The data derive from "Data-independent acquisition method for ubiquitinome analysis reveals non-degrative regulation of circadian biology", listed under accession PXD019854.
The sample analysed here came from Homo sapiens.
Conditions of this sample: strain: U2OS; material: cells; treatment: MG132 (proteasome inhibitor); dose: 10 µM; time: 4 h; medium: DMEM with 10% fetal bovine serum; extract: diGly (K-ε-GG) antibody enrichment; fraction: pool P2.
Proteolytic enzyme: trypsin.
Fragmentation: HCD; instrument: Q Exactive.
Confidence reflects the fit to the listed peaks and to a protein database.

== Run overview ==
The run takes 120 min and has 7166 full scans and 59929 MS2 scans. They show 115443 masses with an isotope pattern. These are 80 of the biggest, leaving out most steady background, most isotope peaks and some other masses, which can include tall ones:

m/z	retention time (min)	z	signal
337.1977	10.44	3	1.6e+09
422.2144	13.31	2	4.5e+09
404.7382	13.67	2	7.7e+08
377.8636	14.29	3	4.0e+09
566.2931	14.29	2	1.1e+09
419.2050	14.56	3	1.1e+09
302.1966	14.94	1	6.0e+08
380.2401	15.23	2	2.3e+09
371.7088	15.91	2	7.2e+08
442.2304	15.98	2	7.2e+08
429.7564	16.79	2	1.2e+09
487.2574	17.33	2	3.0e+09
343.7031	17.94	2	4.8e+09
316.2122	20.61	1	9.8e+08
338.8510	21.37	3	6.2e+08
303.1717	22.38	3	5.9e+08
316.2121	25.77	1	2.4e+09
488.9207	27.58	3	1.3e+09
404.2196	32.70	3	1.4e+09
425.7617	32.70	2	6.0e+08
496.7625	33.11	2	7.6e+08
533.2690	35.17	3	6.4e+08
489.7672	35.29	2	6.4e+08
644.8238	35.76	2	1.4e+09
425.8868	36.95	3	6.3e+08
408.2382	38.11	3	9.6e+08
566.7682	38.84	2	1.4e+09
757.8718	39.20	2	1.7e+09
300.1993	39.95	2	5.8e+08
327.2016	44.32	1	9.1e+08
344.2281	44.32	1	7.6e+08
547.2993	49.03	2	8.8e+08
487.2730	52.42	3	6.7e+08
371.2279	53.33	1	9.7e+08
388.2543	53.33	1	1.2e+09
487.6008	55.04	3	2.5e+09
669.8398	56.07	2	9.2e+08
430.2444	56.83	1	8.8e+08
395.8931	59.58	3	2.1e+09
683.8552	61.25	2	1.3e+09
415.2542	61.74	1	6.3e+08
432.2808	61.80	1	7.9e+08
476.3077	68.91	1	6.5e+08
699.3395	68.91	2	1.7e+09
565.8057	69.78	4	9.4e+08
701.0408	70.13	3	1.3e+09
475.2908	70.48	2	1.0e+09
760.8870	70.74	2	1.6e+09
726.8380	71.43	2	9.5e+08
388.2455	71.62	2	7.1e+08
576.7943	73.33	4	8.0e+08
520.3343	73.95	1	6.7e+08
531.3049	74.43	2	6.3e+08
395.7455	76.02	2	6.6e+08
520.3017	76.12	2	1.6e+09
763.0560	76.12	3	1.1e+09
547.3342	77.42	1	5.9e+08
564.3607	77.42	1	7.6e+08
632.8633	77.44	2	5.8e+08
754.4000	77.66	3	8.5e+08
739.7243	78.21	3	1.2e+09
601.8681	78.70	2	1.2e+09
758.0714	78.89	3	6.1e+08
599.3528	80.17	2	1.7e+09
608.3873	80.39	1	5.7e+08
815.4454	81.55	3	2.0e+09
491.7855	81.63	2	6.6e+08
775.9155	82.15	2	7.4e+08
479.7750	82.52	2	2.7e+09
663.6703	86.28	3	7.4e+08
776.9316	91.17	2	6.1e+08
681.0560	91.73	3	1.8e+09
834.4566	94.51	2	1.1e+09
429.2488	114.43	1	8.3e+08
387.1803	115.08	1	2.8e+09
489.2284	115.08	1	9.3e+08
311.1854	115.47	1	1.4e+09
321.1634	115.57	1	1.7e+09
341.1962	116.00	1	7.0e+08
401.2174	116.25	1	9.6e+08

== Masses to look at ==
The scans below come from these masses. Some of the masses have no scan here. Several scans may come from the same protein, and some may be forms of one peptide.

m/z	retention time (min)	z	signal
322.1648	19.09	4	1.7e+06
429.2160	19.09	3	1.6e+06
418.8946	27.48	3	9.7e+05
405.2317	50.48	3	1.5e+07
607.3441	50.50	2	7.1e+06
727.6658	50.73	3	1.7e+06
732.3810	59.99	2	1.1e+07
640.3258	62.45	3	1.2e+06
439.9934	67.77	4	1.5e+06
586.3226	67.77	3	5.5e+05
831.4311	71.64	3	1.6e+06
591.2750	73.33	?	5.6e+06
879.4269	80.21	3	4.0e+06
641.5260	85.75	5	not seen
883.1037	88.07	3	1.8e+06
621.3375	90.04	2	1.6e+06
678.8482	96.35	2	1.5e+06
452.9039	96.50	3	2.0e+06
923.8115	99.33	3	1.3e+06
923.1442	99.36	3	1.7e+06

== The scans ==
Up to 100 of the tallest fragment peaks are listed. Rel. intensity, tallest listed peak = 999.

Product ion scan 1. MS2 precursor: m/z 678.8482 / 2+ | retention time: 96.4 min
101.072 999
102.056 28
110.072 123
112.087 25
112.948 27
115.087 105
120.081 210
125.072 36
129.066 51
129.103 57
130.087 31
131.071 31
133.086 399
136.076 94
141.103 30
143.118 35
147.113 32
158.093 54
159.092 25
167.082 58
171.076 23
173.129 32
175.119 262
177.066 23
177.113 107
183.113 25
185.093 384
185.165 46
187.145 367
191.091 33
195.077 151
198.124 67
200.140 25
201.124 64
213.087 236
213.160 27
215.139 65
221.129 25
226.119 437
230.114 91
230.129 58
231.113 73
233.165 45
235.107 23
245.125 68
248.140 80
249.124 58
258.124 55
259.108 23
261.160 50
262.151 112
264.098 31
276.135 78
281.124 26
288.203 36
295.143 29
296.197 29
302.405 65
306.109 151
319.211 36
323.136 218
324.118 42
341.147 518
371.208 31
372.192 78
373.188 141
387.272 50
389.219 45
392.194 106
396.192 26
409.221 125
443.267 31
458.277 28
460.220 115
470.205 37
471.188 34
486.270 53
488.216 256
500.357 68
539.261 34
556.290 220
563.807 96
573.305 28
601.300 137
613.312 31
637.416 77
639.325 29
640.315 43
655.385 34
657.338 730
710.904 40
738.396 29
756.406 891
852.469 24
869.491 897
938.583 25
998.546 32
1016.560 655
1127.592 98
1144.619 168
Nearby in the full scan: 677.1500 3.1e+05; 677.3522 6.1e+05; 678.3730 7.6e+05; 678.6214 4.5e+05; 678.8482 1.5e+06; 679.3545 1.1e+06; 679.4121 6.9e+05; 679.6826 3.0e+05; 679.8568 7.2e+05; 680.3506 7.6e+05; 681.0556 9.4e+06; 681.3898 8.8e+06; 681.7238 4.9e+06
Marked peaks: 101.072 is immonium Q | 112.087 is immonium R-NH3 | 120.081 is immonium F | 158.093 is y1-NH3 | 173.129 is VT-CO internal | 175.119 is y1 | 183.113 is VT-H2O internal | 185.093 is a2 | 185.165 is LV-CO internal | 195.077 is b2-H2O | 198.124 is PQ-CO internal | 201.124 is VT internal | 213.087 is b2 | 213.160 is LV internal | 221.129 is TF-CO internal | 226.119 is PQ internal | 231.113 is TF-H2O internal | 233.165 is FL-CO internal | 235.107 is FS internal | 245.125 is y2-NH3 | 248.140 is QF-CO internal | 249.124 is TF internal | 261.160 is FL internal | 262.151 is y2 | 276.135 is QF internal | 295.143 is FF internal | 323.136 is b3-H2O | 324.118 is b3-NH3 | 341.147 is b3 | 373.188 is PQF internal | 389.219 is QFL internal | 392.194 is y3-NH3 | 396.192 is TFF internal | 409.221 is y3 | 460.220 is a4 | 470.205 is b4-H2O | 471.188 is b4-NH3 | 486.270 is PQFL internal | 488.216 is b4 | 539.261 is y4-NH3 | 556.290 is y4 | 563.807 is y9-H2O 2+ | 573.305 is a5 | 601.300 is b5 | 639.325 is y5-H2O | 640.315 is y5-NH3 | 657.338 is y5 | 738.396 is y6-H2O | 756.406 is y6 | 852.469 is y7-NH3 | 869.491 is y7 | 998.546 is y8-H2O | 1016.560 is y8 | 1127.592 is y9-NH3 | 1144.619 is y9
Best match: DPQFLVTFFSR
Confidence: strong
Source protein: UPF0598 protein C8orf82 (C8orf82, Q6P1X6)

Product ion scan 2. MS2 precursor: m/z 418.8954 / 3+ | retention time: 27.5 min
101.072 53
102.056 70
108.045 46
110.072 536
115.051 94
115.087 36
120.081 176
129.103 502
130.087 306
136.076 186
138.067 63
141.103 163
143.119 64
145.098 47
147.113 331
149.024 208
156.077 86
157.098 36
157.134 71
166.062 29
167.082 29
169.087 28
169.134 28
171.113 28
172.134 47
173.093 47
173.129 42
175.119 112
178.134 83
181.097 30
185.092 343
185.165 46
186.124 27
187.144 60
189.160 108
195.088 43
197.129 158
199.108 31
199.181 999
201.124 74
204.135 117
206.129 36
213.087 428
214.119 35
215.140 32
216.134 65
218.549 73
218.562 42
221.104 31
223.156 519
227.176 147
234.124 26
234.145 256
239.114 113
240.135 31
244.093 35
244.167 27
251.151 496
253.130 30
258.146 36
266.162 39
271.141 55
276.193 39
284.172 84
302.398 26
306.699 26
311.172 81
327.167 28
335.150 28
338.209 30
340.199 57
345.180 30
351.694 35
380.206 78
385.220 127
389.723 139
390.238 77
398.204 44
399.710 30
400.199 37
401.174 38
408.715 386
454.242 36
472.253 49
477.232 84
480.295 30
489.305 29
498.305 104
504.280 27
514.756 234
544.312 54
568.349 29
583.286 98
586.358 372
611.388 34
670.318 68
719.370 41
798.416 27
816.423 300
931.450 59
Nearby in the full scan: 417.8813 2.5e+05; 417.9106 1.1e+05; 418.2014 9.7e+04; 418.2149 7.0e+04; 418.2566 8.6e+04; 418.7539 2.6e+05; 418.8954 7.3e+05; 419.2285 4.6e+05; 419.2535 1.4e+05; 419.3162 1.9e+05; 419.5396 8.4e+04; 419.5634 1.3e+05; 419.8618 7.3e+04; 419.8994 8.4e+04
Marked peaks: 102.056 is immonium E | 129.103 is y1-H2O | 130.087 is y1-NH3 | 147.113 is y1 | 173.093 is y3-H2O 2+ | 199.181 is a2 | 216.134 is y2-H2O | 227.176 is b2 | 234.145 is y2 | 345.180 is y3-H2O | 399.710 is y6-H2O 2+ | 400.199 is y6-NH3 2+ | 408.715 is y6 2+ | 454.242 is PK[GG]N internal | 477.232 is y4 | 514.756 is y8 2+ | 583.286 is PK[GG]NE internal | 670.318 is PK[GG]NES internal | 719.370 is y5 | 798.416 is y6-H2O | 816.423 is y6 | 931.450 is y7
Best match: LIPDPK[GG]NESK
Confidence: very strong
Source protein: Protein kinase C alpha type (PRKCA, P17252)

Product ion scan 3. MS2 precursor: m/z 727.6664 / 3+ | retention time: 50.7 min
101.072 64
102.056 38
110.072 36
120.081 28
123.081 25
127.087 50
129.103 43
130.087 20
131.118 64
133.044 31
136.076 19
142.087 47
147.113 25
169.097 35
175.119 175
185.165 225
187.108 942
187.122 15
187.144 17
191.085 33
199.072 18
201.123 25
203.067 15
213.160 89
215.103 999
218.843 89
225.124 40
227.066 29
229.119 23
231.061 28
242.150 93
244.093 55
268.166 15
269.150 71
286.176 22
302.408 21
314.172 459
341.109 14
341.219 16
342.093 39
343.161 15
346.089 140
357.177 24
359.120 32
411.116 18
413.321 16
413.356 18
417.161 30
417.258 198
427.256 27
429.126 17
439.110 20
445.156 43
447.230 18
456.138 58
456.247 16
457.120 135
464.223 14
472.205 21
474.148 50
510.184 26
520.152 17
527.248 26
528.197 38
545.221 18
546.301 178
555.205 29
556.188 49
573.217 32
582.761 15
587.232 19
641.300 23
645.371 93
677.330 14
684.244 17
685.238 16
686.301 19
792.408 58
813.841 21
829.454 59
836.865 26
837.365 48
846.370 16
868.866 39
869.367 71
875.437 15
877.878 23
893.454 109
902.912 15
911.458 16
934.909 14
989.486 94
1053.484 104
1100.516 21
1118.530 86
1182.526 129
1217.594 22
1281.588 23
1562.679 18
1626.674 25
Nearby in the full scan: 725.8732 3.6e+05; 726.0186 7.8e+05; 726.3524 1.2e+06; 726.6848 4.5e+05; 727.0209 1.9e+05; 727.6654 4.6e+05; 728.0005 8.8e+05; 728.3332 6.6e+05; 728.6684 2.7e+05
Marked peaks: 101.072 is immonium Q | 102.056 is immonium E | 133.044 is immonium C(cam) | 175.119 is y1 | 185.165 is VI-CO internal | 187.108 is a2 | 201.123 is VE-CO internal | 203.067 is DD-CO internal | 213.160 is VI internal | 215.103 is b2 | 229.119 is VE internal | 231.061 is DD internal | 242.150 is IQ internal | 244.093 is QD internal | 286.176 is a3 | 314.172 is b3 | 341.219 is VIQ internal | 346.089 is DDD internal | 357.177 is IQD internal | 359.120 is QDD internal | 417.258 is y2 | 427.256 is b4 | 445.156 is DDDV internal | 447.230 is y6 2+ | 456.247 is VIQD internal | 472.205 is IQDD internal | 474.148 is QDDD internal | 527.248 is y7 2+ | 546.301 is y3 | 582.761 is y8-H2O 2+ | 641.300 is y9 2+ | 645.371 is y4 | 792.408 is y5 | 813.841 is y12 2+ | 829.454 is y6-CH4SO | 868.866 is y13-H2O 2+ | 869.367 is y13-H2O 2+ isotope | 875.437 is y6-H2O | 877.878 is y13 2+ | 893.454 is y6 | 989.486 is y7-CH4SO | 1053.484 is y7 | 1118.530 is y8-CH4SO | 1182.526 is y8 | 1217.594 is y9-CH4SO | 1281.588 is y9 | 1562.679 is y12-CH4SO | 1626.674 is y12
Best match: DVVIQDDDVEC[Carbamidomethyl]TM[Oxidation]VEK[GG]R
Confidence: very strong
Source protein: Protein kinase C alpha type (PRKCA, P17252) (or a close relative)

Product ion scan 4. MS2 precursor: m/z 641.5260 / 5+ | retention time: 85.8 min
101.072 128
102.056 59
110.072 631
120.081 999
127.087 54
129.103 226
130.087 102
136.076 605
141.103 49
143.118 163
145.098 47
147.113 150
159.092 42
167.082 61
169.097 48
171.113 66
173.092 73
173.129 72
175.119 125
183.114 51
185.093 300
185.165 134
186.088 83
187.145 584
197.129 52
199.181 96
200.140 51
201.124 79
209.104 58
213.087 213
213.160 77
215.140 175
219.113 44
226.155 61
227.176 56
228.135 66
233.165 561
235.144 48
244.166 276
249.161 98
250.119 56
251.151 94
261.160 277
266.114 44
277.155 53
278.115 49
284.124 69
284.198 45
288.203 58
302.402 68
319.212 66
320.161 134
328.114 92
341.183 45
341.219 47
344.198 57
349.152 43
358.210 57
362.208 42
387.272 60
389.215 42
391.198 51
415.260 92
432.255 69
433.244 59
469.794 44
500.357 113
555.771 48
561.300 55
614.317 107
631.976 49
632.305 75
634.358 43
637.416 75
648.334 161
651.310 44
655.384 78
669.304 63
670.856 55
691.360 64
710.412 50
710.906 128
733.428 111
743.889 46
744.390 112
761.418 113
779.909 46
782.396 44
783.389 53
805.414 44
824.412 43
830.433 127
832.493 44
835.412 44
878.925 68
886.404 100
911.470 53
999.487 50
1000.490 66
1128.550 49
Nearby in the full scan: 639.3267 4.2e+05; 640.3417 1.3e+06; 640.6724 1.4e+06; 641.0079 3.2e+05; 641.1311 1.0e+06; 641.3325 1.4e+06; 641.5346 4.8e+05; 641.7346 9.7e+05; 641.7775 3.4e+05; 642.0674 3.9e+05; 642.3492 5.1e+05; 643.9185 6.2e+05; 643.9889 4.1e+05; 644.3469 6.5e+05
Marked peaks: -
Best match: no reliable match

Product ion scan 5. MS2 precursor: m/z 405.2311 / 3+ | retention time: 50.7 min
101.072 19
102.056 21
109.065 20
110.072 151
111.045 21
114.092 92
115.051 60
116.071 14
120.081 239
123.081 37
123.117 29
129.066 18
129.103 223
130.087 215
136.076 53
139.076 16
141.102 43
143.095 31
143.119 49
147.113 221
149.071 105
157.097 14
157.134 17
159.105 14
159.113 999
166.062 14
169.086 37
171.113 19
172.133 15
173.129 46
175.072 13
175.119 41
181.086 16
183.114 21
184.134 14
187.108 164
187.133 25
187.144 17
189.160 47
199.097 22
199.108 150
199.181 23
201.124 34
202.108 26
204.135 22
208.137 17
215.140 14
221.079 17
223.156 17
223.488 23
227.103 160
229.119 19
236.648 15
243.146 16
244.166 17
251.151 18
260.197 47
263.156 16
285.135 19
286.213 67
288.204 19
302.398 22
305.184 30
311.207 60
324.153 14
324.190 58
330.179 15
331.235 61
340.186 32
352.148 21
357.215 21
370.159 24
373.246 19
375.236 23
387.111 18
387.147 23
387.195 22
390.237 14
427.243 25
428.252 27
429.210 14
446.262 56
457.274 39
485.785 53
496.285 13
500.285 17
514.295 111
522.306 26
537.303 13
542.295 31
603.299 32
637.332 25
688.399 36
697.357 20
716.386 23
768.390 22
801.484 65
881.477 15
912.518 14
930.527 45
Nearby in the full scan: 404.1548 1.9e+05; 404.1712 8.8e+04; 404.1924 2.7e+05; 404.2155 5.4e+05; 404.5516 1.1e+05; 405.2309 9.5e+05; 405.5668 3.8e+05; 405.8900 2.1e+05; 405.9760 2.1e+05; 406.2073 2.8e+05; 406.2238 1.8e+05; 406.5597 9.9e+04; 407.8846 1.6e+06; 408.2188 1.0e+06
Marked peaks: 102.056 is immonium E | 129.103 is y1-H2O | 130.087 is y1-NH3 | 147.113 is y1 | 159.113 is a2 | 187.108 is b2 | 260.197 is y2 | 331.235 is y3 | 340.186 is PEL internal | 428.252 is y4-H2O | 429.210 is K[GG]DA internal | 446.262 is y4 | 514.295 is y8 2+ | 542.295 is LK[GG]DA internal | 688.399 is y5 | 697.357 is PELK[GG]D internal | 768.390 is PELK[GG]DA internal | 801.484 is y6 | 912.518 is y7-H2O | 930.527 is y7
Best match: SVPELK[GG]DALK
Confidence: very strong
Source protein: Ubiquitin carboxyl-terminal hydrolase 14 (USP14, P54578)

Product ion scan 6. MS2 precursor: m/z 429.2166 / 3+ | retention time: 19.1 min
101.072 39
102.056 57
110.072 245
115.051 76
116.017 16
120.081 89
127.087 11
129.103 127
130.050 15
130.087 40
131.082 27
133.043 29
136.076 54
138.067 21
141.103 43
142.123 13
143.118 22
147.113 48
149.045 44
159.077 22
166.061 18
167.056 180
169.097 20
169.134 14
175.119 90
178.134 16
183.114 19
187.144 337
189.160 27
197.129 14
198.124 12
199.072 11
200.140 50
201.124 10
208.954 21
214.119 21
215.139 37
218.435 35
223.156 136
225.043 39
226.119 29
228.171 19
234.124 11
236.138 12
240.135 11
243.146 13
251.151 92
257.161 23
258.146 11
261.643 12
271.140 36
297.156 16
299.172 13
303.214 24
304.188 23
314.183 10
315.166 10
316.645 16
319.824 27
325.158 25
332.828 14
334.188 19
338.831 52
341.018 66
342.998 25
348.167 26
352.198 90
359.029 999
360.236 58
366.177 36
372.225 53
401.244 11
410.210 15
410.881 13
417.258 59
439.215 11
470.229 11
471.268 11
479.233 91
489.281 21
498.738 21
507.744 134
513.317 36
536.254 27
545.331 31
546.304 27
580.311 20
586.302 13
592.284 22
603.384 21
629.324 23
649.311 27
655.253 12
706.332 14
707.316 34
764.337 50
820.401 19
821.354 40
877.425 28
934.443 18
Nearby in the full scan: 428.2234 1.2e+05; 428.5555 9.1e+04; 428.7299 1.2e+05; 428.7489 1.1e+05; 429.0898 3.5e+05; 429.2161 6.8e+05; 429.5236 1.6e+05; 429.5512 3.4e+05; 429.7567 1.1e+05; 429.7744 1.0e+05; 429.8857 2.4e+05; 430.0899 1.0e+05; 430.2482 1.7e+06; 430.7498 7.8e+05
Marked peaks: 102.056 is immonium E | 110.072 is immonium H | 133.043 is immonium C(cam) | 175.119 is y1 | 187.144 is a2 | 197.129 is b2-H2O | 215.139 is b2 | 334.188 is b3-H2O | 352.198 is b3 | 366.177 is HID internal | 417.258 is y2 | 536.254 is y7 2+ | 546.304 is y3 | 580.311 is b5 | 706.332 is y4 | 821.354 is y5 | 934.443 is y6
Best match: TIHIDC[Carbamidomethyl]EK[GG]R
Confidence: very strong
Source protein: Protein ABHD8 (ABHD8, Q96I13)

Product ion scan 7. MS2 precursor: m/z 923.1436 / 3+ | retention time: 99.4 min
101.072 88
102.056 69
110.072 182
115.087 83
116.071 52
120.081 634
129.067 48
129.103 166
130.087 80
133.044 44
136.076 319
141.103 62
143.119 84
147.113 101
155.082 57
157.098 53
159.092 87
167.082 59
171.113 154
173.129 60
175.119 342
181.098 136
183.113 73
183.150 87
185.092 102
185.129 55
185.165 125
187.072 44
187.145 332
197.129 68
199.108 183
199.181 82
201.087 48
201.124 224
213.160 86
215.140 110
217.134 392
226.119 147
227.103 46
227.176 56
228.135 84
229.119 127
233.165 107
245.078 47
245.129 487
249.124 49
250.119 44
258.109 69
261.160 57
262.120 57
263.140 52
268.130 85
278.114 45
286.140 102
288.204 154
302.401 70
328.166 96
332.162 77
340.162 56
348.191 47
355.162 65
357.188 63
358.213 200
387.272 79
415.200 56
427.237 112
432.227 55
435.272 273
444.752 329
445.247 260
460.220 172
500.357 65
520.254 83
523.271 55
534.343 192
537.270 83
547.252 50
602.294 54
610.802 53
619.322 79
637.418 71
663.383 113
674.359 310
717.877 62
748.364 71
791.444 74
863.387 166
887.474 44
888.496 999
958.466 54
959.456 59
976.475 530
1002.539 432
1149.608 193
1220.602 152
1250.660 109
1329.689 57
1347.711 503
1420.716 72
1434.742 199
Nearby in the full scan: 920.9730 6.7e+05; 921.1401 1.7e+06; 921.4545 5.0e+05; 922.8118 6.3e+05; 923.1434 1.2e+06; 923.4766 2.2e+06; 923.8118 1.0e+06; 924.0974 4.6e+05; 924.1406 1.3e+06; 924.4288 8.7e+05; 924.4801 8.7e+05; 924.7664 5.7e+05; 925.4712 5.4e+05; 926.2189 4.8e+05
Marked peaks: 101.072 is immonium Q | 102.056 is immonium E | 120.081 is immonium F | 136.076 is immonium Y | 157.098 is SP-CO internal | 167.082 is SP-H2O internal | 171.113 is PT-CO internal | 173.129 is LS-CO internal | 175.119 is y1 | 181.098 is PT-H2O internal | 183.113 is LS-H2O internal | 185.092 is SP internal | 199.108 is PT internal | 201.124 is LS internal | 217.134 is PF-CO internal | 226.119 is PQ internal | 229.119 is VE internal | 233.165 is FL-CO internal | 245.078 is ED internal | 245.129 is PF internal | 249.124 is TF internal | 250.119 is NY-CO internal | 258.109 is QE internal | 261.160 is FL internal | 262.120 is FN internal | 263.140 is YV internal | 268.130 is SPT-H2O internal | 278.114 is NY internal | 286.140 is SPT internal | 288.204 is y2 | 340.162 is b2-NH3 | 348.191 is FLS internal | 355.162 is PQE internal | 357.188 is b2 | 358.213 is IPF internal | 435.272 is y3 | 444.752 is y7 2+ | 445.247 is PFLS internal | 460.220 is PTFN internal | 520.254 is b3 | 534.343 is y4 | 537.270 is b8 2+ | 602.294 is b4-NH3 | 610.802 is b9 2+ | 619.322 is b4 | 663.383 is y5 | 674.359 is y11 2+ | 717.877 is y12 2+ | 748.364 is b5 | 791.444 is y6 | 863.387 is b6 | 887.474 is y15-H2O 2+ | 888.496 is y7 | 958.466 is b7-H2O | 959.456 is b7-NH3 | 976.475 is b7 | 1002.539 is y8 | 1149.608 is y9 | 1220.602 is b9 | 1250.660 is y10 | 1329.689 is y11-H2O | 1347.711 is y11 | 1420.716 is b11 | 1434.742 is y12
Best match: K[GG]NYVEDIPFLSPTFNPQEVFIR
Confidence: very strong
Source protein: Lysophosphatidic acid phosphatase type 6 (ACP6, Q9NPH0)

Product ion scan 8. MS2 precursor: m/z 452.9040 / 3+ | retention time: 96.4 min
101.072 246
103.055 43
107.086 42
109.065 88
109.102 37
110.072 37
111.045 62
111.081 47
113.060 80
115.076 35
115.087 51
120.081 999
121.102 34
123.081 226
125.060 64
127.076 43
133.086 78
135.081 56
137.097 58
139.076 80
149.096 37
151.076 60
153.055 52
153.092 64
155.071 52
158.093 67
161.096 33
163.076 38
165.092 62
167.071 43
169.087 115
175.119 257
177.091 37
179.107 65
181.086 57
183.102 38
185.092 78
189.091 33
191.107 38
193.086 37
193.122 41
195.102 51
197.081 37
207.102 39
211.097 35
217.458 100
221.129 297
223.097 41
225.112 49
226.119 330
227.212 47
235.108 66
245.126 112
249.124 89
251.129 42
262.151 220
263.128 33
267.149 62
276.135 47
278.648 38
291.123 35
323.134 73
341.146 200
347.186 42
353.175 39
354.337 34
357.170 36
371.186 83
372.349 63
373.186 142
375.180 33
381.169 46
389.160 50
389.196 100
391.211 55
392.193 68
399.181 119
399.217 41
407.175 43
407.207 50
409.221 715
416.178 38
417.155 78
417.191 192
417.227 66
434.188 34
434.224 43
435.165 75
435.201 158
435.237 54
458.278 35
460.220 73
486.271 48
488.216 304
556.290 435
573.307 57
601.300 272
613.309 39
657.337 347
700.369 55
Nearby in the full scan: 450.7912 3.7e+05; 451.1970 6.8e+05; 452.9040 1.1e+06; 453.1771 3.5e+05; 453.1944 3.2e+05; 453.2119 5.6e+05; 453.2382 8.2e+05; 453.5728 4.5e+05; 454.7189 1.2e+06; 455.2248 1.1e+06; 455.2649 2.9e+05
Same neutral mass as scan 1, at another charge and at about the same time. Shared peaks include that scan's b3, b4, b5, y1, y2, y3, y4 and y5.
Marked peaks: 101.072 is immonium Q | 120.081 is immonium F | 158.093 is y1-NH3 | 175.119 is y1 | 185.092 is a2 | 221.129 is TF-CO internal | 226.119 is PQ internal | 235.108 is FS internal | 245.126 is y2-NH3 | 249.124 is TF internal | 262.151 is y2 | 276.135 is QF internal | 278.648 is y4 2+ | 323.134 is b3-H2O | 341.146 is b3 | 373.186 is PQF internal | 391.211 is y3-H2O | 392.193 is y3-NH3 | 409.221 is y3 | 460.220 is a4 | 486.271 is PQFL internal | 488.216 is b4 | 556.290 is y4 | 573.307 is a5 | 601.300 is b5 | 657.337 is y5 | 700.369 is b6
Best match: DPQFLVTFFSR
Confidence: very strong
Source protein: UPF0598 protein C8orf82 (C8orf82, Q6P1X6)

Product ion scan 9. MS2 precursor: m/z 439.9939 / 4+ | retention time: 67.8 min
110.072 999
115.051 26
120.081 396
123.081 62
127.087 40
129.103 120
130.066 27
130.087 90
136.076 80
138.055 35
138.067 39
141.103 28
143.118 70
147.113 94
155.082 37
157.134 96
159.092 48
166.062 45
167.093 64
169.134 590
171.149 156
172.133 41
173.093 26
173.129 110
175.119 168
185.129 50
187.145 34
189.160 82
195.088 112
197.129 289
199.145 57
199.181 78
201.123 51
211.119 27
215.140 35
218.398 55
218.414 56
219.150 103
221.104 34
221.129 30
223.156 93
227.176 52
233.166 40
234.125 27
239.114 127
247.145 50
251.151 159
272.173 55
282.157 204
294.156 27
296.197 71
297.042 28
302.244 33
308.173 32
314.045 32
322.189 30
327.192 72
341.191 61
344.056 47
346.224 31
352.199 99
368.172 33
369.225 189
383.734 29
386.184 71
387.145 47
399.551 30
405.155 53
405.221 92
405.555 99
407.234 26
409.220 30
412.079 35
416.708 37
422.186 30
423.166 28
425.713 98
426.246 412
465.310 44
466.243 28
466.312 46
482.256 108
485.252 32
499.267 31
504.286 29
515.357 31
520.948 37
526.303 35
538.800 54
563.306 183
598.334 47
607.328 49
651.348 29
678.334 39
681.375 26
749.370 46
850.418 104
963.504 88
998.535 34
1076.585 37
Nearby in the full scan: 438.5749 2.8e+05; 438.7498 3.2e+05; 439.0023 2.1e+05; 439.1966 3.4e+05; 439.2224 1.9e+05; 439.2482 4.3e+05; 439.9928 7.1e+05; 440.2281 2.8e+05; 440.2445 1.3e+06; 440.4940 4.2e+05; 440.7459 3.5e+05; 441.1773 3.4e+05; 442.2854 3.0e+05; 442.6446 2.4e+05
Marked peaks: 110.072 is immonium H | 120.081 is immonium F | 127.087 is GP-CO internal | 155.082 is GP internal | 167.093 is HG-CO internal | 169.134 is a2 | 171.149 is VV-CO internal | 173.093 is TA internal | 175.119 is y1 | 187.145 is LT-CO internal | 195.088 is HG internal | 197.129 is b2 | 199.145 is VV internal | 199.181 is LL-CO internal | 211.119 is TH-CO internal | 215.140 is LT internal | 219.150 is VF-CO internal | 221.104 is TH-H2O internal | 223.156 is HL-CO internal | 227.176 is LL internal | 239.114 is TH internal | 247.145 is VF internal | 251.151 is HL internal | 272.173 is y2 | 282.157 is y5 2+ | 296.197 is b3 | 341.191 is b6 2+ | 352.199 is y3-NH3 | 368.172 is FTH-H2O internal | 369.225 is y3 | 386.184 is FTH internal | 405.221 is y11 3+ | 405.555 is y11 3+ isotope | 409.220 is y4-NH3 | 416.708 is y8-H2O 2+ | 425.713 is y8 2+ | 426.246 is y4 | 482.256 is y9 2+ | 485.252 is VFTH internal | 499.267 is FTHL internal | 520.948 is y14 3+ | 526.303 is b5-H2O | 538.800 is y10 2+ | 563.306 is y5 | 607.328 is y11 2+ | 678.334 is y6 | 681.375 is b6 | 749.370 is y7 | 850.418 is y8 | 963.504 is y9 | 1076.585 is y10
Best match: PVVFTHLLTADHGPPR
Confidence: very strong
Source protein: UPF0598 protein C8orf82 (C8orf82, Q6P1X6)

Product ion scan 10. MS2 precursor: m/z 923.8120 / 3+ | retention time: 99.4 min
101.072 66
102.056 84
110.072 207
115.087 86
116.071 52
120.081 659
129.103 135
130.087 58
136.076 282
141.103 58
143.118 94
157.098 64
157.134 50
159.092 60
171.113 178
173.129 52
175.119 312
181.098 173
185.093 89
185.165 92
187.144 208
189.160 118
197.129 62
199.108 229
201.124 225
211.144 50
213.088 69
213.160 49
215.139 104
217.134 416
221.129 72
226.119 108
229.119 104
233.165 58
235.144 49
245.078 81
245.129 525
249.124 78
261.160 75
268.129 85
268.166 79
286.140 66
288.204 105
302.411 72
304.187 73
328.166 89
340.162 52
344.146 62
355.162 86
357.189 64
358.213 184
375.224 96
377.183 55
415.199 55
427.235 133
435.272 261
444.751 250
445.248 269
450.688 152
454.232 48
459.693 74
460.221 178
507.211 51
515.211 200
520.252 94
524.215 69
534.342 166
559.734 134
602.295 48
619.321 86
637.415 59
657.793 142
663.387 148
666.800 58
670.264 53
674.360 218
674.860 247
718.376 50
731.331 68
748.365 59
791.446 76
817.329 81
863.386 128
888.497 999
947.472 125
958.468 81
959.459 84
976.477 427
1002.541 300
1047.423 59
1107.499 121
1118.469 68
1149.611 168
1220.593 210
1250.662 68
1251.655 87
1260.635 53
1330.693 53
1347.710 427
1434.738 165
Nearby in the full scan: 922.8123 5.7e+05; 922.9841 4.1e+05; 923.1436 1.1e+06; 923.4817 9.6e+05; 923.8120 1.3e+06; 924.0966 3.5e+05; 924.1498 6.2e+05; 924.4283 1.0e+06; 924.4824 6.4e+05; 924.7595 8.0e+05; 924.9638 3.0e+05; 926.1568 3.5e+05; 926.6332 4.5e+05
Marked peaks: 101.072 is immonium Q | 102.056 is immonium E | 120.081 is immonium F | 136.076 is immonium Y | 157.098 is SP-CO internal | 171.113 is PT-CO internal | 173.129 is LS-CO internal | 175.119 is y1 | 181.098 is PT-H2O internal | 185.093 is SP internal | 199.108 is PT internal | 201.124 is LS internal | 211.144 is IP internal | 217.134 is PF-CO internal | 221.129 is TF-CO internal | 226.119 is PQ internal | 229.119 is VE internal | 233.165 is FL-CO internal | 245.078 is ED internal | 245.129 is PF internal | 249.124 is TF internal | 261.160 is FL internal | 268.129 is SPT-H2O internal | 286.140 is SPT internal | 288.204 is y2 | 340.162 is b2-NH3 | 344.146 is VED internal | 355.162 is PQE internal | 357.189 is b2 | 358.213 is IPF internal | 377.183 is NYV internal | 435.272 is y3 | 444.751 is y7 2+ | 445.248 is PFLS internal | 454.232 is PQEV internal | 460.221 is PTFN internal | 507.211 is YVED internal | 520.252 is b3 | 534.342 is y4 | 602.295 is b4-NH3 | 619.321 is b4 | 663.387 is y5 | 674.360 is y11 2+ | 674.860 is y11 2+ isotope | 748.365 is b5 | 791.446 is y6 | 863.386 is b6 | 888.497 is y7 | 958.468 is b7-H2O | 959.459 is b7-NH3 | 976.477 is b7 | 1002.541 is y8 | 1149.611 is y9 | 1220.593 is b9 | 1250.662 is y10 | 1251.655 is y10 isotope | 1330.693 is y11-NH3 | 1347.710 is y11 | 1434.738 is y12
Best match: K[GG]NYVEDIPFLSPTFNPQEVFIR with an M+2 precursor
Confidence: very strong
Source protein: Lysophosphatidic acid phosphatase type 6 (ACP6, Q9NPH0)

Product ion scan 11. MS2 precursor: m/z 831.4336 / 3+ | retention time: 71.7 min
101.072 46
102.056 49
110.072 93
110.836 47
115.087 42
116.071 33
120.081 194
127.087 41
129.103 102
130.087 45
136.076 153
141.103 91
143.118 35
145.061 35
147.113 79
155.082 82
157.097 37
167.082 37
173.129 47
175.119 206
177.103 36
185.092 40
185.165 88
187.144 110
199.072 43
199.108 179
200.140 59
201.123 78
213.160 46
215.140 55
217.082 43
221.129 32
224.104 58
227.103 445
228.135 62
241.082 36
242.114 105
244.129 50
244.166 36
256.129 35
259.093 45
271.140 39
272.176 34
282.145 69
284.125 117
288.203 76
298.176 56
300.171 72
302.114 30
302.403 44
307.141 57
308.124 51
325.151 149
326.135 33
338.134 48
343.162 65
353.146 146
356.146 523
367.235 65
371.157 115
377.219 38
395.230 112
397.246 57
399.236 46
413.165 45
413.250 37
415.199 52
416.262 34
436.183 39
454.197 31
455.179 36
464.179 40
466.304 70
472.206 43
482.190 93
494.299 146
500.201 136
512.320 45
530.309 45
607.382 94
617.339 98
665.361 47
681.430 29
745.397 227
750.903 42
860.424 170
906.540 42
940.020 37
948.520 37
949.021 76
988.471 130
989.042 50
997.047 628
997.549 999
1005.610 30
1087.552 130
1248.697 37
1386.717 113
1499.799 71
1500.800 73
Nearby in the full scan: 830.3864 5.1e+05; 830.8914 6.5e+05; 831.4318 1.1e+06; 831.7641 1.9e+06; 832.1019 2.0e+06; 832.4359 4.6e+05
Marked peaks: 101.072 is immonium Q | 102.056 is immonium E | 145.061 is b2 | 175.119 is y1 | 224.104 is b3-H2O | 242.114 is b3 | 282.145 is PPS internal | 284.125 is GPE internal | 288.203 is y2 | 298.176 is PSL internal | 300.171 is y5-H2O 2+ | 338.134 is PEE-H2O internal | 343.162 is a4 | 353.146 is b4-H2O | 356.146 is PEE internal | 371.157 is b4 | 395.230 is PPSL internal | 397.246 is PSLV internal | 399.236 is y3-NH3 | 413.165 is GPEE internal | 413.250 is LGK[GG] internal | 416.262 is y3 | 472.206 is a5 | 482.190 is b5-H2O | 494.299 is PPSLV internal | 500.201 is b5 | 512.320 is VLGK[GG] internal | 530.309 is y4 | 607.382 is PPSLVL internal | 617.339 is y5 | 745.397 is y6 | 860.424 is y7 | 948.520 is y16 2+ | 949.021 is y16 2+ isotope | 997.047 is y17 2+ | 997.549 is y17 2+ isotope | 1087.552 is y9 | 1386.717 is y11 | 1499.799 is y12 | 1500.800 is y12 isotope
Best match: SGPEEPPSLVLGK[GG]VQDQSNQLR
Confidence: very strong
Source protein: Zinc finger protein 544 (ZNF544, Q6NX49)

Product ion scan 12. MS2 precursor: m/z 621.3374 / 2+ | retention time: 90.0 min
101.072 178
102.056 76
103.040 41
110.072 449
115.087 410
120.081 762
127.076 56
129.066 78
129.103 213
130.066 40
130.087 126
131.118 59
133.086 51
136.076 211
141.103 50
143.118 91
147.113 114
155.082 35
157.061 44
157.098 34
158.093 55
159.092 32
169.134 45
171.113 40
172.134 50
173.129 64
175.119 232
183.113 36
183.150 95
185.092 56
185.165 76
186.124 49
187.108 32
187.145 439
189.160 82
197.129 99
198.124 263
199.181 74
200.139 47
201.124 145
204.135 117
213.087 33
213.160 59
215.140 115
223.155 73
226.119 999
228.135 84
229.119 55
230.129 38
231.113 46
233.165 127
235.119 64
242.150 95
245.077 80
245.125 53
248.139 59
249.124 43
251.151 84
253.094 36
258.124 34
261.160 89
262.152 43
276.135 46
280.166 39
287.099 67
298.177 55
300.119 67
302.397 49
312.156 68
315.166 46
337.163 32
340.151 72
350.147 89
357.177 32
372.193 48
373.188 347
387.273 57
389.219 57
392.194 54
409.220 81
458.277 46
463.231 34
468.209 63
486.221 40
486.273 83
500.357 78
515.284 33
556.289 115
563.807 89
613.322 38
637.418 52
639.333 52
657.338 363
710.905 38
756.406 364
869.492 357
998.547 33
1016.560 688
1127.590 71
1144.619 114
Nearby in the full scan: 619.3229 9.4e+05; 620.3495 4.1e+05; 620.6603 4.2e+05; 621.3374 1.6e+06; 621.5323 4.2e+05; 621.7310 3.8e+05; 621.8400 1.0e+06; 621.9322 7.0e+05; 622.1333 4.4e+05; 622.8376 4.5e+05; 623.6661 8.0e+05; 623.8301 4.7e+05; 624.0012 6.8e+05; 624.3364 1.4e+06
Compared with scan 1, the neutral mass is about 115.02 Da lighter. The peaks in common include scan 1's y2, y3, y4, y5, y6, y7, y8 and y9. Moved by the same mass: scan 1's b3 to 226.119 (b2 here), b4 to 373.188 (b3 here), b5 to 486.273 (b4 here).
Marked peaks: 101.072 is immonium Q | 120.081 is immonium F | 158.093 is y1-NH3 | 173.129 is VT-CO internal | 175.119 is y1 | 183.113 is VT-H2O internal | 185.165 is LV-CO internal | 198.124 is a2 | 201.124 is VT internal | 213.160 is LV internal | 226.119 is b2 | 231.113 is TF-H2O internal | 233.165 is FL-CO internal | 245.125 is y2-NH3 | 248.139 is QF-CO internal | 249.124 is TF internal | 261.160 is FL internal | 262.152 is y2 | 276.135 is QF internal | 373.188 is b3 | 389.219 is QFL internal | 392.194 is y3-NH3 | 409.220 is y3 | 458.277 is a4 | 486.273 is b4 | 556.289 is y4 | 563.807 is y9-H2O 2+ | 639.333 is y5-H2O | 657.338 is y5 | 756.406 is y6 | 869.492 is y7 | 998.547 is y8-H2O | 1016.560 is y8 | 1127.590 is y9-NH3 | 1144.619 is y9
Best match: PQFLVTFFSR
Confidence: very strong
Source protein: UPF0598 protein C8orf82 (C8orf82, Q6P1X6)

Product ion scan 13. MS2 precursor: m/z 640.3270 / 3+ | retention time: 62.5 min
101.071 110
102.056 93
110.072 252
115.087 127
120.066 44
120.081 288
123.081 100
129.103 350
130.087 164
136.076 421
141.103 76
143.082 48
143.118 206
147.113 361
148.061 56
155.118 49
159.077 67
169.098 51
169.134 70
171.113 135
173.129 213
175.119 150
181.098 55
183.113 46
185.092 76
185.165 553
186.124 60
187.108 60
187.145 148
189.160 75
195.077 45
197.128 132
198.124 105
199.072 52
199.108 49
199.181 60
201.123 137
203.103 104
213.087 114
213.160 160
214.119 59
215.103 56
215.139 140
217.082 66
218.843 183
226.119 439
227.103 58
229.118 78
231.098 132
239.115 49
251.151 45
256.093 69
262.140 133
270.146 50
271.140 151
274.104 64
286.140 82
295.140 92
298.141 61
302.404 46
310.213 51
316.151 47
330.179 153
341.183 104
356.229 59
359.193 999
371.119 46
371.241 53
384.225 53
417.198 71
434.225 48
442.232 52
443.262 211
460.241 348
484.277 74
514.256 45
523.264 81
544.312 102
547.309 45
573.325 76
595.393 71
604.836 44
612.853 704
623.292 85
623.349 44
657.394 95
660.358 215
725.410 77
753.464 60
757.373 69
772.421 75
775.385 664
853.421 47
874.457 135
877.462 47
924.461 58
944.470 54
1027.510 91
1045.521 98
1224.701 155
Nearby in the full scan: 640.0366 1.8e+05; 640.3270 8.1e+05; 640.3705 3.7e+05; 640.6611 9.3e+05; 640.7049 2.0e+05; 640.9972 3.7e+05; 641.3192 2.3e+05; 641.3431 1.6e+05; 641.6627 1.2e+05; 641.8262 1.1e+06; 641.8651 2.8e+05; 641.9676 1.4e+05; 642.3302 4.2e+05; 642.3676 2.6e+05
Marked peaks: 129.103 is y1-H2O | 130.087 is y1-NH3 | 147.113 is y1 | 256.093 is GDT-H2O internal | 262.140 is y2 | 274.104 is GDT internal | 286.140 is LDG internal | 298.141 is DTV-H2O internal | 316.151 is DTV internal | 330.179 is b2 | 341.183 is y3-H2O | 359.193 is y3 | 417.198 is DSIT internal | 442.232 is y4-H2O | 443.262 is b3 | 460.241 is y4 | 514.256 is b9-H2O 2+ | 523.264 is b9 2+ | 544.312 is b4 | 573.325 is y5 | 657.394 is b5 | 660.358 is y6 | 757.373 is y7-H2O | 772.421 is b6 | 775.385 is y7 | 874.457 is y8 | 944.470 is b8 | 1027.510 is b9-H2O | 1045.521 is b9
Best match: SK[GG]LTLDGDTVDSITPDK
Confidence: very strong
Source protein: Phospholipase DDHD1 (DDHD1, Q8NEL9)

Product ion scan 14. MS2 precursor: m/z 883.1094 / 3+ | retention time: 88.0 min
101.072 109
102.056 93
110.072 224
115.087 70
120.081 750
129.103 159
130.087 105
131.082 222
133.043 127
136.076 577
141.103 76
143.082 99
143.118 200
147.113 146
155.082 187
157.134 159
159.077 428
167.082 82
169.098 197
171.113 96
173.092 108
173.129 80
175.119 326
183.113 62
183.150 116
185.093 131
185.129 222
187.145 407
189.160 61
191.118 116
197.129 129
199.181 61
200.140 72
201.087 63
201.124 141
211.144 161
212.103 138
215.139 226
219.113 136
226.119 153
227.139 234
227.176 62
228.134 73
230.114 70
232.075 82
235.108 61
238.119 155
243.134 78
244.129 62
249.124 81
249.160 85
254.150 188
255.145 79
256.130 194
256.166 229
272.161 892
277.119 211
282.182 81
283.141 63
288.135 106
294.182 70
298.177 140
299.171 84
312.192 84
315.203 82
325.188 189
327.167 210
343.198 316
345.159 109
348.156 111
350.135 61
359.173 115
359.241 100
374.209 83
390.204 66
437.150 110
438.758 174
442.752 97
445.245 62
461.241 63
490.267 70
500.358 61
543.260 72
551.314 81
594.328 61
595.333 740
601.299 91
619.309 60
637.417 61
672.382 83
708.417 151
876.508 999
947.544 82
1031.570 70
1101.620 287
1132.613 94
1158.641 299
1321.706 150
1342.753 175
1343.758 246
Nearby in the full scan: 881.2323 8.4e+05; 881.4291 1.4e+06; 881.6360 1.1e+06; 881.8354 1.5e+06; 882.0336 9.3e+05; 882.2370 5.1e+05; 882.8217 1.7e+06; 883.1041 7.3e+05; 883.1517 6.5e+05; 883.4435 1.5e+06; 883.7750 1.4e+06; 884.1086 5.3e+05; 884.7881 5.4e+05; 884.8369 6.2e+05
Marked peaks: 102.056 is immonium E | 110.072 is immonium H | 120.081 is immonium F | 131.082 is a2 | 133.043 is immonium C(cam) | 136.076 is immonium Y | 141.103 is AP-CO internal | 155.082 is GP internal | 157.134 is AL-CO internal | 159.077 is b2 | 167.082 is PS-H2O internal | 169.098 is AP internal | 173.129 is LS-CO internal | 175.119 is y1 | 183.113 is LS-H2O internal | 183.150 is LP-CO internal | 185.093 is PS internal | 185.129 is AL internal | 191.118 is AF-CO internal | 201.124 is LS internal | 211.144 is LP internal | 212.103 is GPG internal | 215.139 is EL-CO internal | 219.113 is AF internal | 226.119 is PGA internal | 232.075 is AC[Carbamidomethyl] internal | 243.134 is EL internal | 249.124 is FE-CO internal | 254.150 is b3-H2O | 256.166 is ALA internal | 272.161 is b3 | 277.119 is FE internal | 282.182 is PAL internal | 283.141 is GPGA internal | 298.177 is LPS internal | 315.203 is a4 | 325.188 is b4-H2O | 343.198 is b4 | 348.156 is AFE internal | 350.135 is EYG internal | 390.204 is FEL internal | 437.150 is C[Carbamidomethyl]FE internal | 438.758 is y8 2+ | 461.241 is LAFE internal | 490.267 is b5 | 551.314 is y11 2+ | 595.333 is y5 | 601.299 is b6-H2O | 619.309 is b6 | 708.417 is y6 | 876.508 is y8 | 947.544 is y9 | 1101.620 is y11 | 1158.641 is y12 | 1321.706 is y13
Best match: SALAFELSAC[Carbamidomethyl]FEYGPGAPALPSHVR
Confidence: very strong
Source protein: UPF0598 protein C8orf82 (C8orf82, Q6P1X6)

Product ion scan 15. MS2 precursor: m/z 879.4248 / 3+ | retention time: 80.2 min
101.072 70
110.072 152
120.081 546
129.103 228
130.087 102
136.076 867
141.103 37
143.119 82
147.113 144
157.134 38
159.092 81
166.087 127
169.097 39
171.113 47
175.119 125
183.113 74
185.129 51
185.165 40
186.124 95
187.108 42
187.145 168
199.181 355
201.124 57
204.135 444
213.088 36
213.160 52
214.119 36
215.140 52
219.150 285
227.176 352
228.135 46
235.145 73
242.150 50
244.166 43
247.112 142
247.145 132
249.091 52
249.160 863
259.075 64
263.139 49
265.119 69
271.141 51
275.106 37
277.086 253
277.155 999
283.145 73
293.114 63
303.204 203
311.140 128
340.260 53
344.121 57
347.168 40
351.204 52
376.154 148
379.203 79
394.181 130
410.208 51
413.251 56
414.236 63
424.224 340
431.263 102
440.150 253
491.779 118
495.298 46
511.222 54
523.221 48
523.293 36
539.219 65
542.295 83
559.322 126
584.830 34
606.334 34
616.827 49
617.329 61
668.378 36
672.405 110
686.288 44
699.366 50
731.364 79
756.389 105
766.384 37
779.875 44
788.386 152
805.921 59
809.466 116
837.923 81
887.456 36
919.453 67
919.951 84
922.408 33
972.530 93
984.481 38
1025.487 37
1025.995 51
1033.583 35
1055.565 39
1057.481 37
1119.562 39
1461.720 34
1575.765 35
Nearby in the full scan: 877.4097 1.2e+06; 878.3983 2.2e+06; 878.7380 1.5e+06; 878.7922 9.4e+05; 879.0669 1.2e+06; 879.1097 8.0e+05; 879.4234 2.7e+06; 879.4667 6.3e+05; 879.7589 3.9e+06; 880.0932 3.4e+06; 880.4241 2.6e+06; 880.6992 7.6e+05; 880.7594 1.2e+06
Marked peaks: 101.072 is immonium Q | 110.072 is immonium H | 120.081 is immonium F | 129.103 is y1-H2O | 130.087 is y1-NH3 | 136.076 is immonium Y | 147.113 is y1 | 186.124 is y2-H2O | 187.108 is y2-NH3 | 204.135 is y2 | 214.119 is VN internal | 219.150 is FV-CO internal | 228.135 is QV internal | 235.145 is YV-CO internal | 242.150 is IQ internal | 247.112 is VM[Oxidation] internal | 247.145 is FV internal | 249.091 is M[Oxidation]E-CO internal | 249.160 is a2 | 259.075 is M[Oxidation]E-H2O internal | 263.139 is YV internal | 265.119 is EY-CO internal | 271.141 is VNG internal | 277.086 is M[Oxidation]E internal | 277.155 is b2 | 283.145 is YF-CO internal | 293.114 is EY internal | 303.204 is y3 | 311.140 is YF internal | 344.121 is NGGD internal | 376.154 is VM[Oxidation]E internal | 394.181 is FVM[Oxidation] internal | 410.208 is YFV internal | 413.251 is y4-H2O | 414.236 is y4-NH3 | 424.224 is b3 | 431.263 is y4 | 440.150 is M[Oxidation]EY internal | 495.298 is a4 | 523.221 is FVM[Oxidation]E internal | 523.293 is b4 | 539.219 is VM[Oxidation]EY internal | 542.295 is y5-NH3 | 559.322 is y5 | 584.830 is y10-CH4SO 2+ | 606.334 is b5-CH4SO | 616.827 is y10 2+ | 617.329 is y10 2+ isotope | 672.405 is y6 | 699.366 is y13-CH4SO 2+ | 731.364 is y13 2+ | 756.389 is y14-CH4SO 2+ | 779.875 is y14-NH3 2+ | 788.386 is y14 2+ | 805.921 is y15-CH4SO 2+ | 809.466 is y7 | 837.923 is y15 2+ | 887.456 is y16-CH4SO 2+ | 919.453 is y16 2+ | 919.951 is y16 2+ isotope | 972.530 is y8 | 1055.565 is y9-CH4SO | 1119.562 is y9 | 1461.720 is y13 | 1575.765 is y14
Best match: LYFVM[Oxidation]EYVNGGDLM[Oxidation]YHIQQVGK
Confidence: very strong
Source protein: Protein kinase C alpha type (PRKCA, P17252)

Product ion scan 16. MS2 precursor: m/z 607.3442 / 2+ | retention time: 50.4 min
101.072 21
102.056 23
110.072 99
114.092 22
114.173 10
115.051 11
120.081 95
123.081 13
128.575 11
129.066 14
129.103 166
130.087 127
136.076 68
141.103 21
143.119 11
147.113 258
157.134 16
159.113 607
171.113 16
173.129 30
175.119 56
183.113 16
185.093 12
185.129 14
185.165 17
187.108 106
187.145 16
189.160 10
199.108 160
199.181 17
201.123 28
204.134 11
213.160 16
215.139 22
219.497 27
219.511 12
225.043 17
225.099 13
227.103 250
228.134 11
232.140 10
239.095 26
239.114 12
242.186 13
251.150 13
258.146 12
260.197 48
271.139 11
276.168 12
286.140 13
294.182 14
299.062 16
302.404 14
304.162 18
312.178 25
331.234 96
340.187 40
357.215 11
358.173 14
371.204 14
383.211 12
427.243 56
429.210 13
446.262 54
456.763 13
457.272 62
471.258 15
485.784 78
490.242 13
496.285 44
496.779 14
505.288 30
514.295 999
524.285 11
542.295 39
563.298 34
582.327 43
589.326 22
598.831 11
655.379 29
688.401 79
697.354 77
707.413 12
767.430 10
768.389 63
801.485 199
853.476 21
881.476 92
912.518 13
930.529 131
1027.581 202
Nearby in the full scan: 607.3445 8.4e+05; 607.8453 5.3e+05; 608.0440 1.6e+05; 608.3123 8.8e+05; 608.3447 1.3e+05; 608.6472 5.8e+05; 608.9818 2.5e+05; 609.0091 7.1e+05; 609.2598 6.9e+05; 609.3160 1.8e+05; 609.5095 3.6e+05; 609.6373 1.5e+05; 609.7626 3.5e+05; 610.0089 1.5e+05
The same neutral mass as scan 5, at another charge and at about the same time. Shared peaks include that scan's y1, y2, y3, y4, y5, y6, y7 and y8 2+.
Marked peaks: 102.056 is immonium E | 129.103 is y1-H2O | 130.087 is y1-NH3 | 147.113 is y1 | 157.134 is AL-CO internal | 159.113 is a2 | 185.129 is AL internal | 187.108 is b2 | 199.108 is PE-CO internal | 227.103 is PE internal | 242.186 is y2-H2O | 260.197 is y2 | 331.234 is y3 | 340.187 is PEL internal | 358.173 is K[GG]D internal | 429.210 is K[GG]DA internal | 446.262 is y4 | 456.763 is y7-H2O 2+ | 471.258 is LK[GG]D internal | 505.288 is y8-H2O 2+ | 514.295 is y8 2+ | 542.295 is LK[GG]DA internal | 582.327 is PELK[GG] internal | 598.831 is p-NH3 2+ | 688.401 is y5 | 697.354 is PELK[GG]D internal | 768.389 is PELK[GG]DA internal | 801.485 is y6 | 912.518 is y7-H2O | 930.529 is y7 | 1027.581 is y8
Best match: SVPELK[GG]DALK
Confidence: very strong
Source protein: Ubiquitin carboxyl-terminal hydrolase 14 (USP14, P54578)

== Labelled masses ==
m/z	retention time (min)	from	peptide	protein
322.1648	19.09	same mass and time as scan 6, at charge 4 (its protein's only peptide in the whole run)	TIHIDC[Carbamidomethyl]EK[GG]R	ABHD8 (rests on one peptide)
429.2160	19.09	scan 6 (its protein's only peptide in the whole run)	TIHIDC[Carbamidomethyl]EK[GG]R	ABHD8 (rests on one peptide)
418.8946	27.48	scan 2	LIPDPK[GG]NESK	PRKCA
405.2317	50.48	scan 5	SVPELK[GG]DALK	USP14
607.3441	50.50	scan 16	SVPELK[GG]DALK	USP14
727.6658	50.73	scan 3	DVVIQDDDVEC[Carbamidomethyl]TM[Oxidation]VEK[GG]R	PRKCA (or a close relative)
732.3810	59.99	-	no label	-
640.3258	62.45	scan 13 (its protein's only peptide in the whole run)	SK[GG]LTLDGDTVDSITPDK	DDHD1 (rests on one peptide)
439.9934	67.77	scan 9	PVVFTHLLTADHGPPR	C8orf82
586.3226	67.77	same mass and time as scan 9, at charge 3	PVVFTHLLTADHGPPR	C8orf82
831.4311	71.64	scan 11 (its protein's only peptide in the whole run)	SGPEEPPSLVLGK[GG]VQDQSNQLR	ZNF544 (rests on one peptide)
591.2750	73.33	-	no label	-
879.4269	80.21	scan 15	LYFVM[Oxidation]EYVNGGDLM[Oxidation]YHIQQVGK	PRKCA
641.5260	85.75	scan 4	no label	-
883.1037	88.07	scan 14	SALAFELSAC[Carbamidomethyl]FEYGPGAPALPSHVR	C8orf82
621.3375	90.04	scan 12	PQFLVTFFSR	C8orf82
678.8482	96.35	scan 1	DPQFLVTFFSR	C8orf82
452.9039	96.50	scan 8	DPQFLVTFFSR	C8orf82
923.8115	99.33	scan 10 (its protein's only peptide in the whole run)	K[GG]NYVEDIPFLSPTFNPQEVFIR with an M+2 precursor	ACP6 (rests on one peptide)
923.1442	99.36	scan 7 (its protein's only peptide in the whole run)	K[GG]NYVEDIPFLSPTFNPQEVFIR	ACP6 (rests on one peptide)

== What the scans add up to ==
- Scans 1, 8, 9, 12 and 14: 4 peptides of UPF0598 protein C8orf82 (C8orf82, Q6P1X6). These scans cover residues 69-79, 111-126 and 170-194 of its 216 residues.
- Scans 2, 3 and 15: 3 peptides of Protein kinase C alpha type (PRKCA, P17252). These scans cover residues 200-209, 373-389 and 413-434 of its 672 residues. 1 of the peptides could also come from a close relative.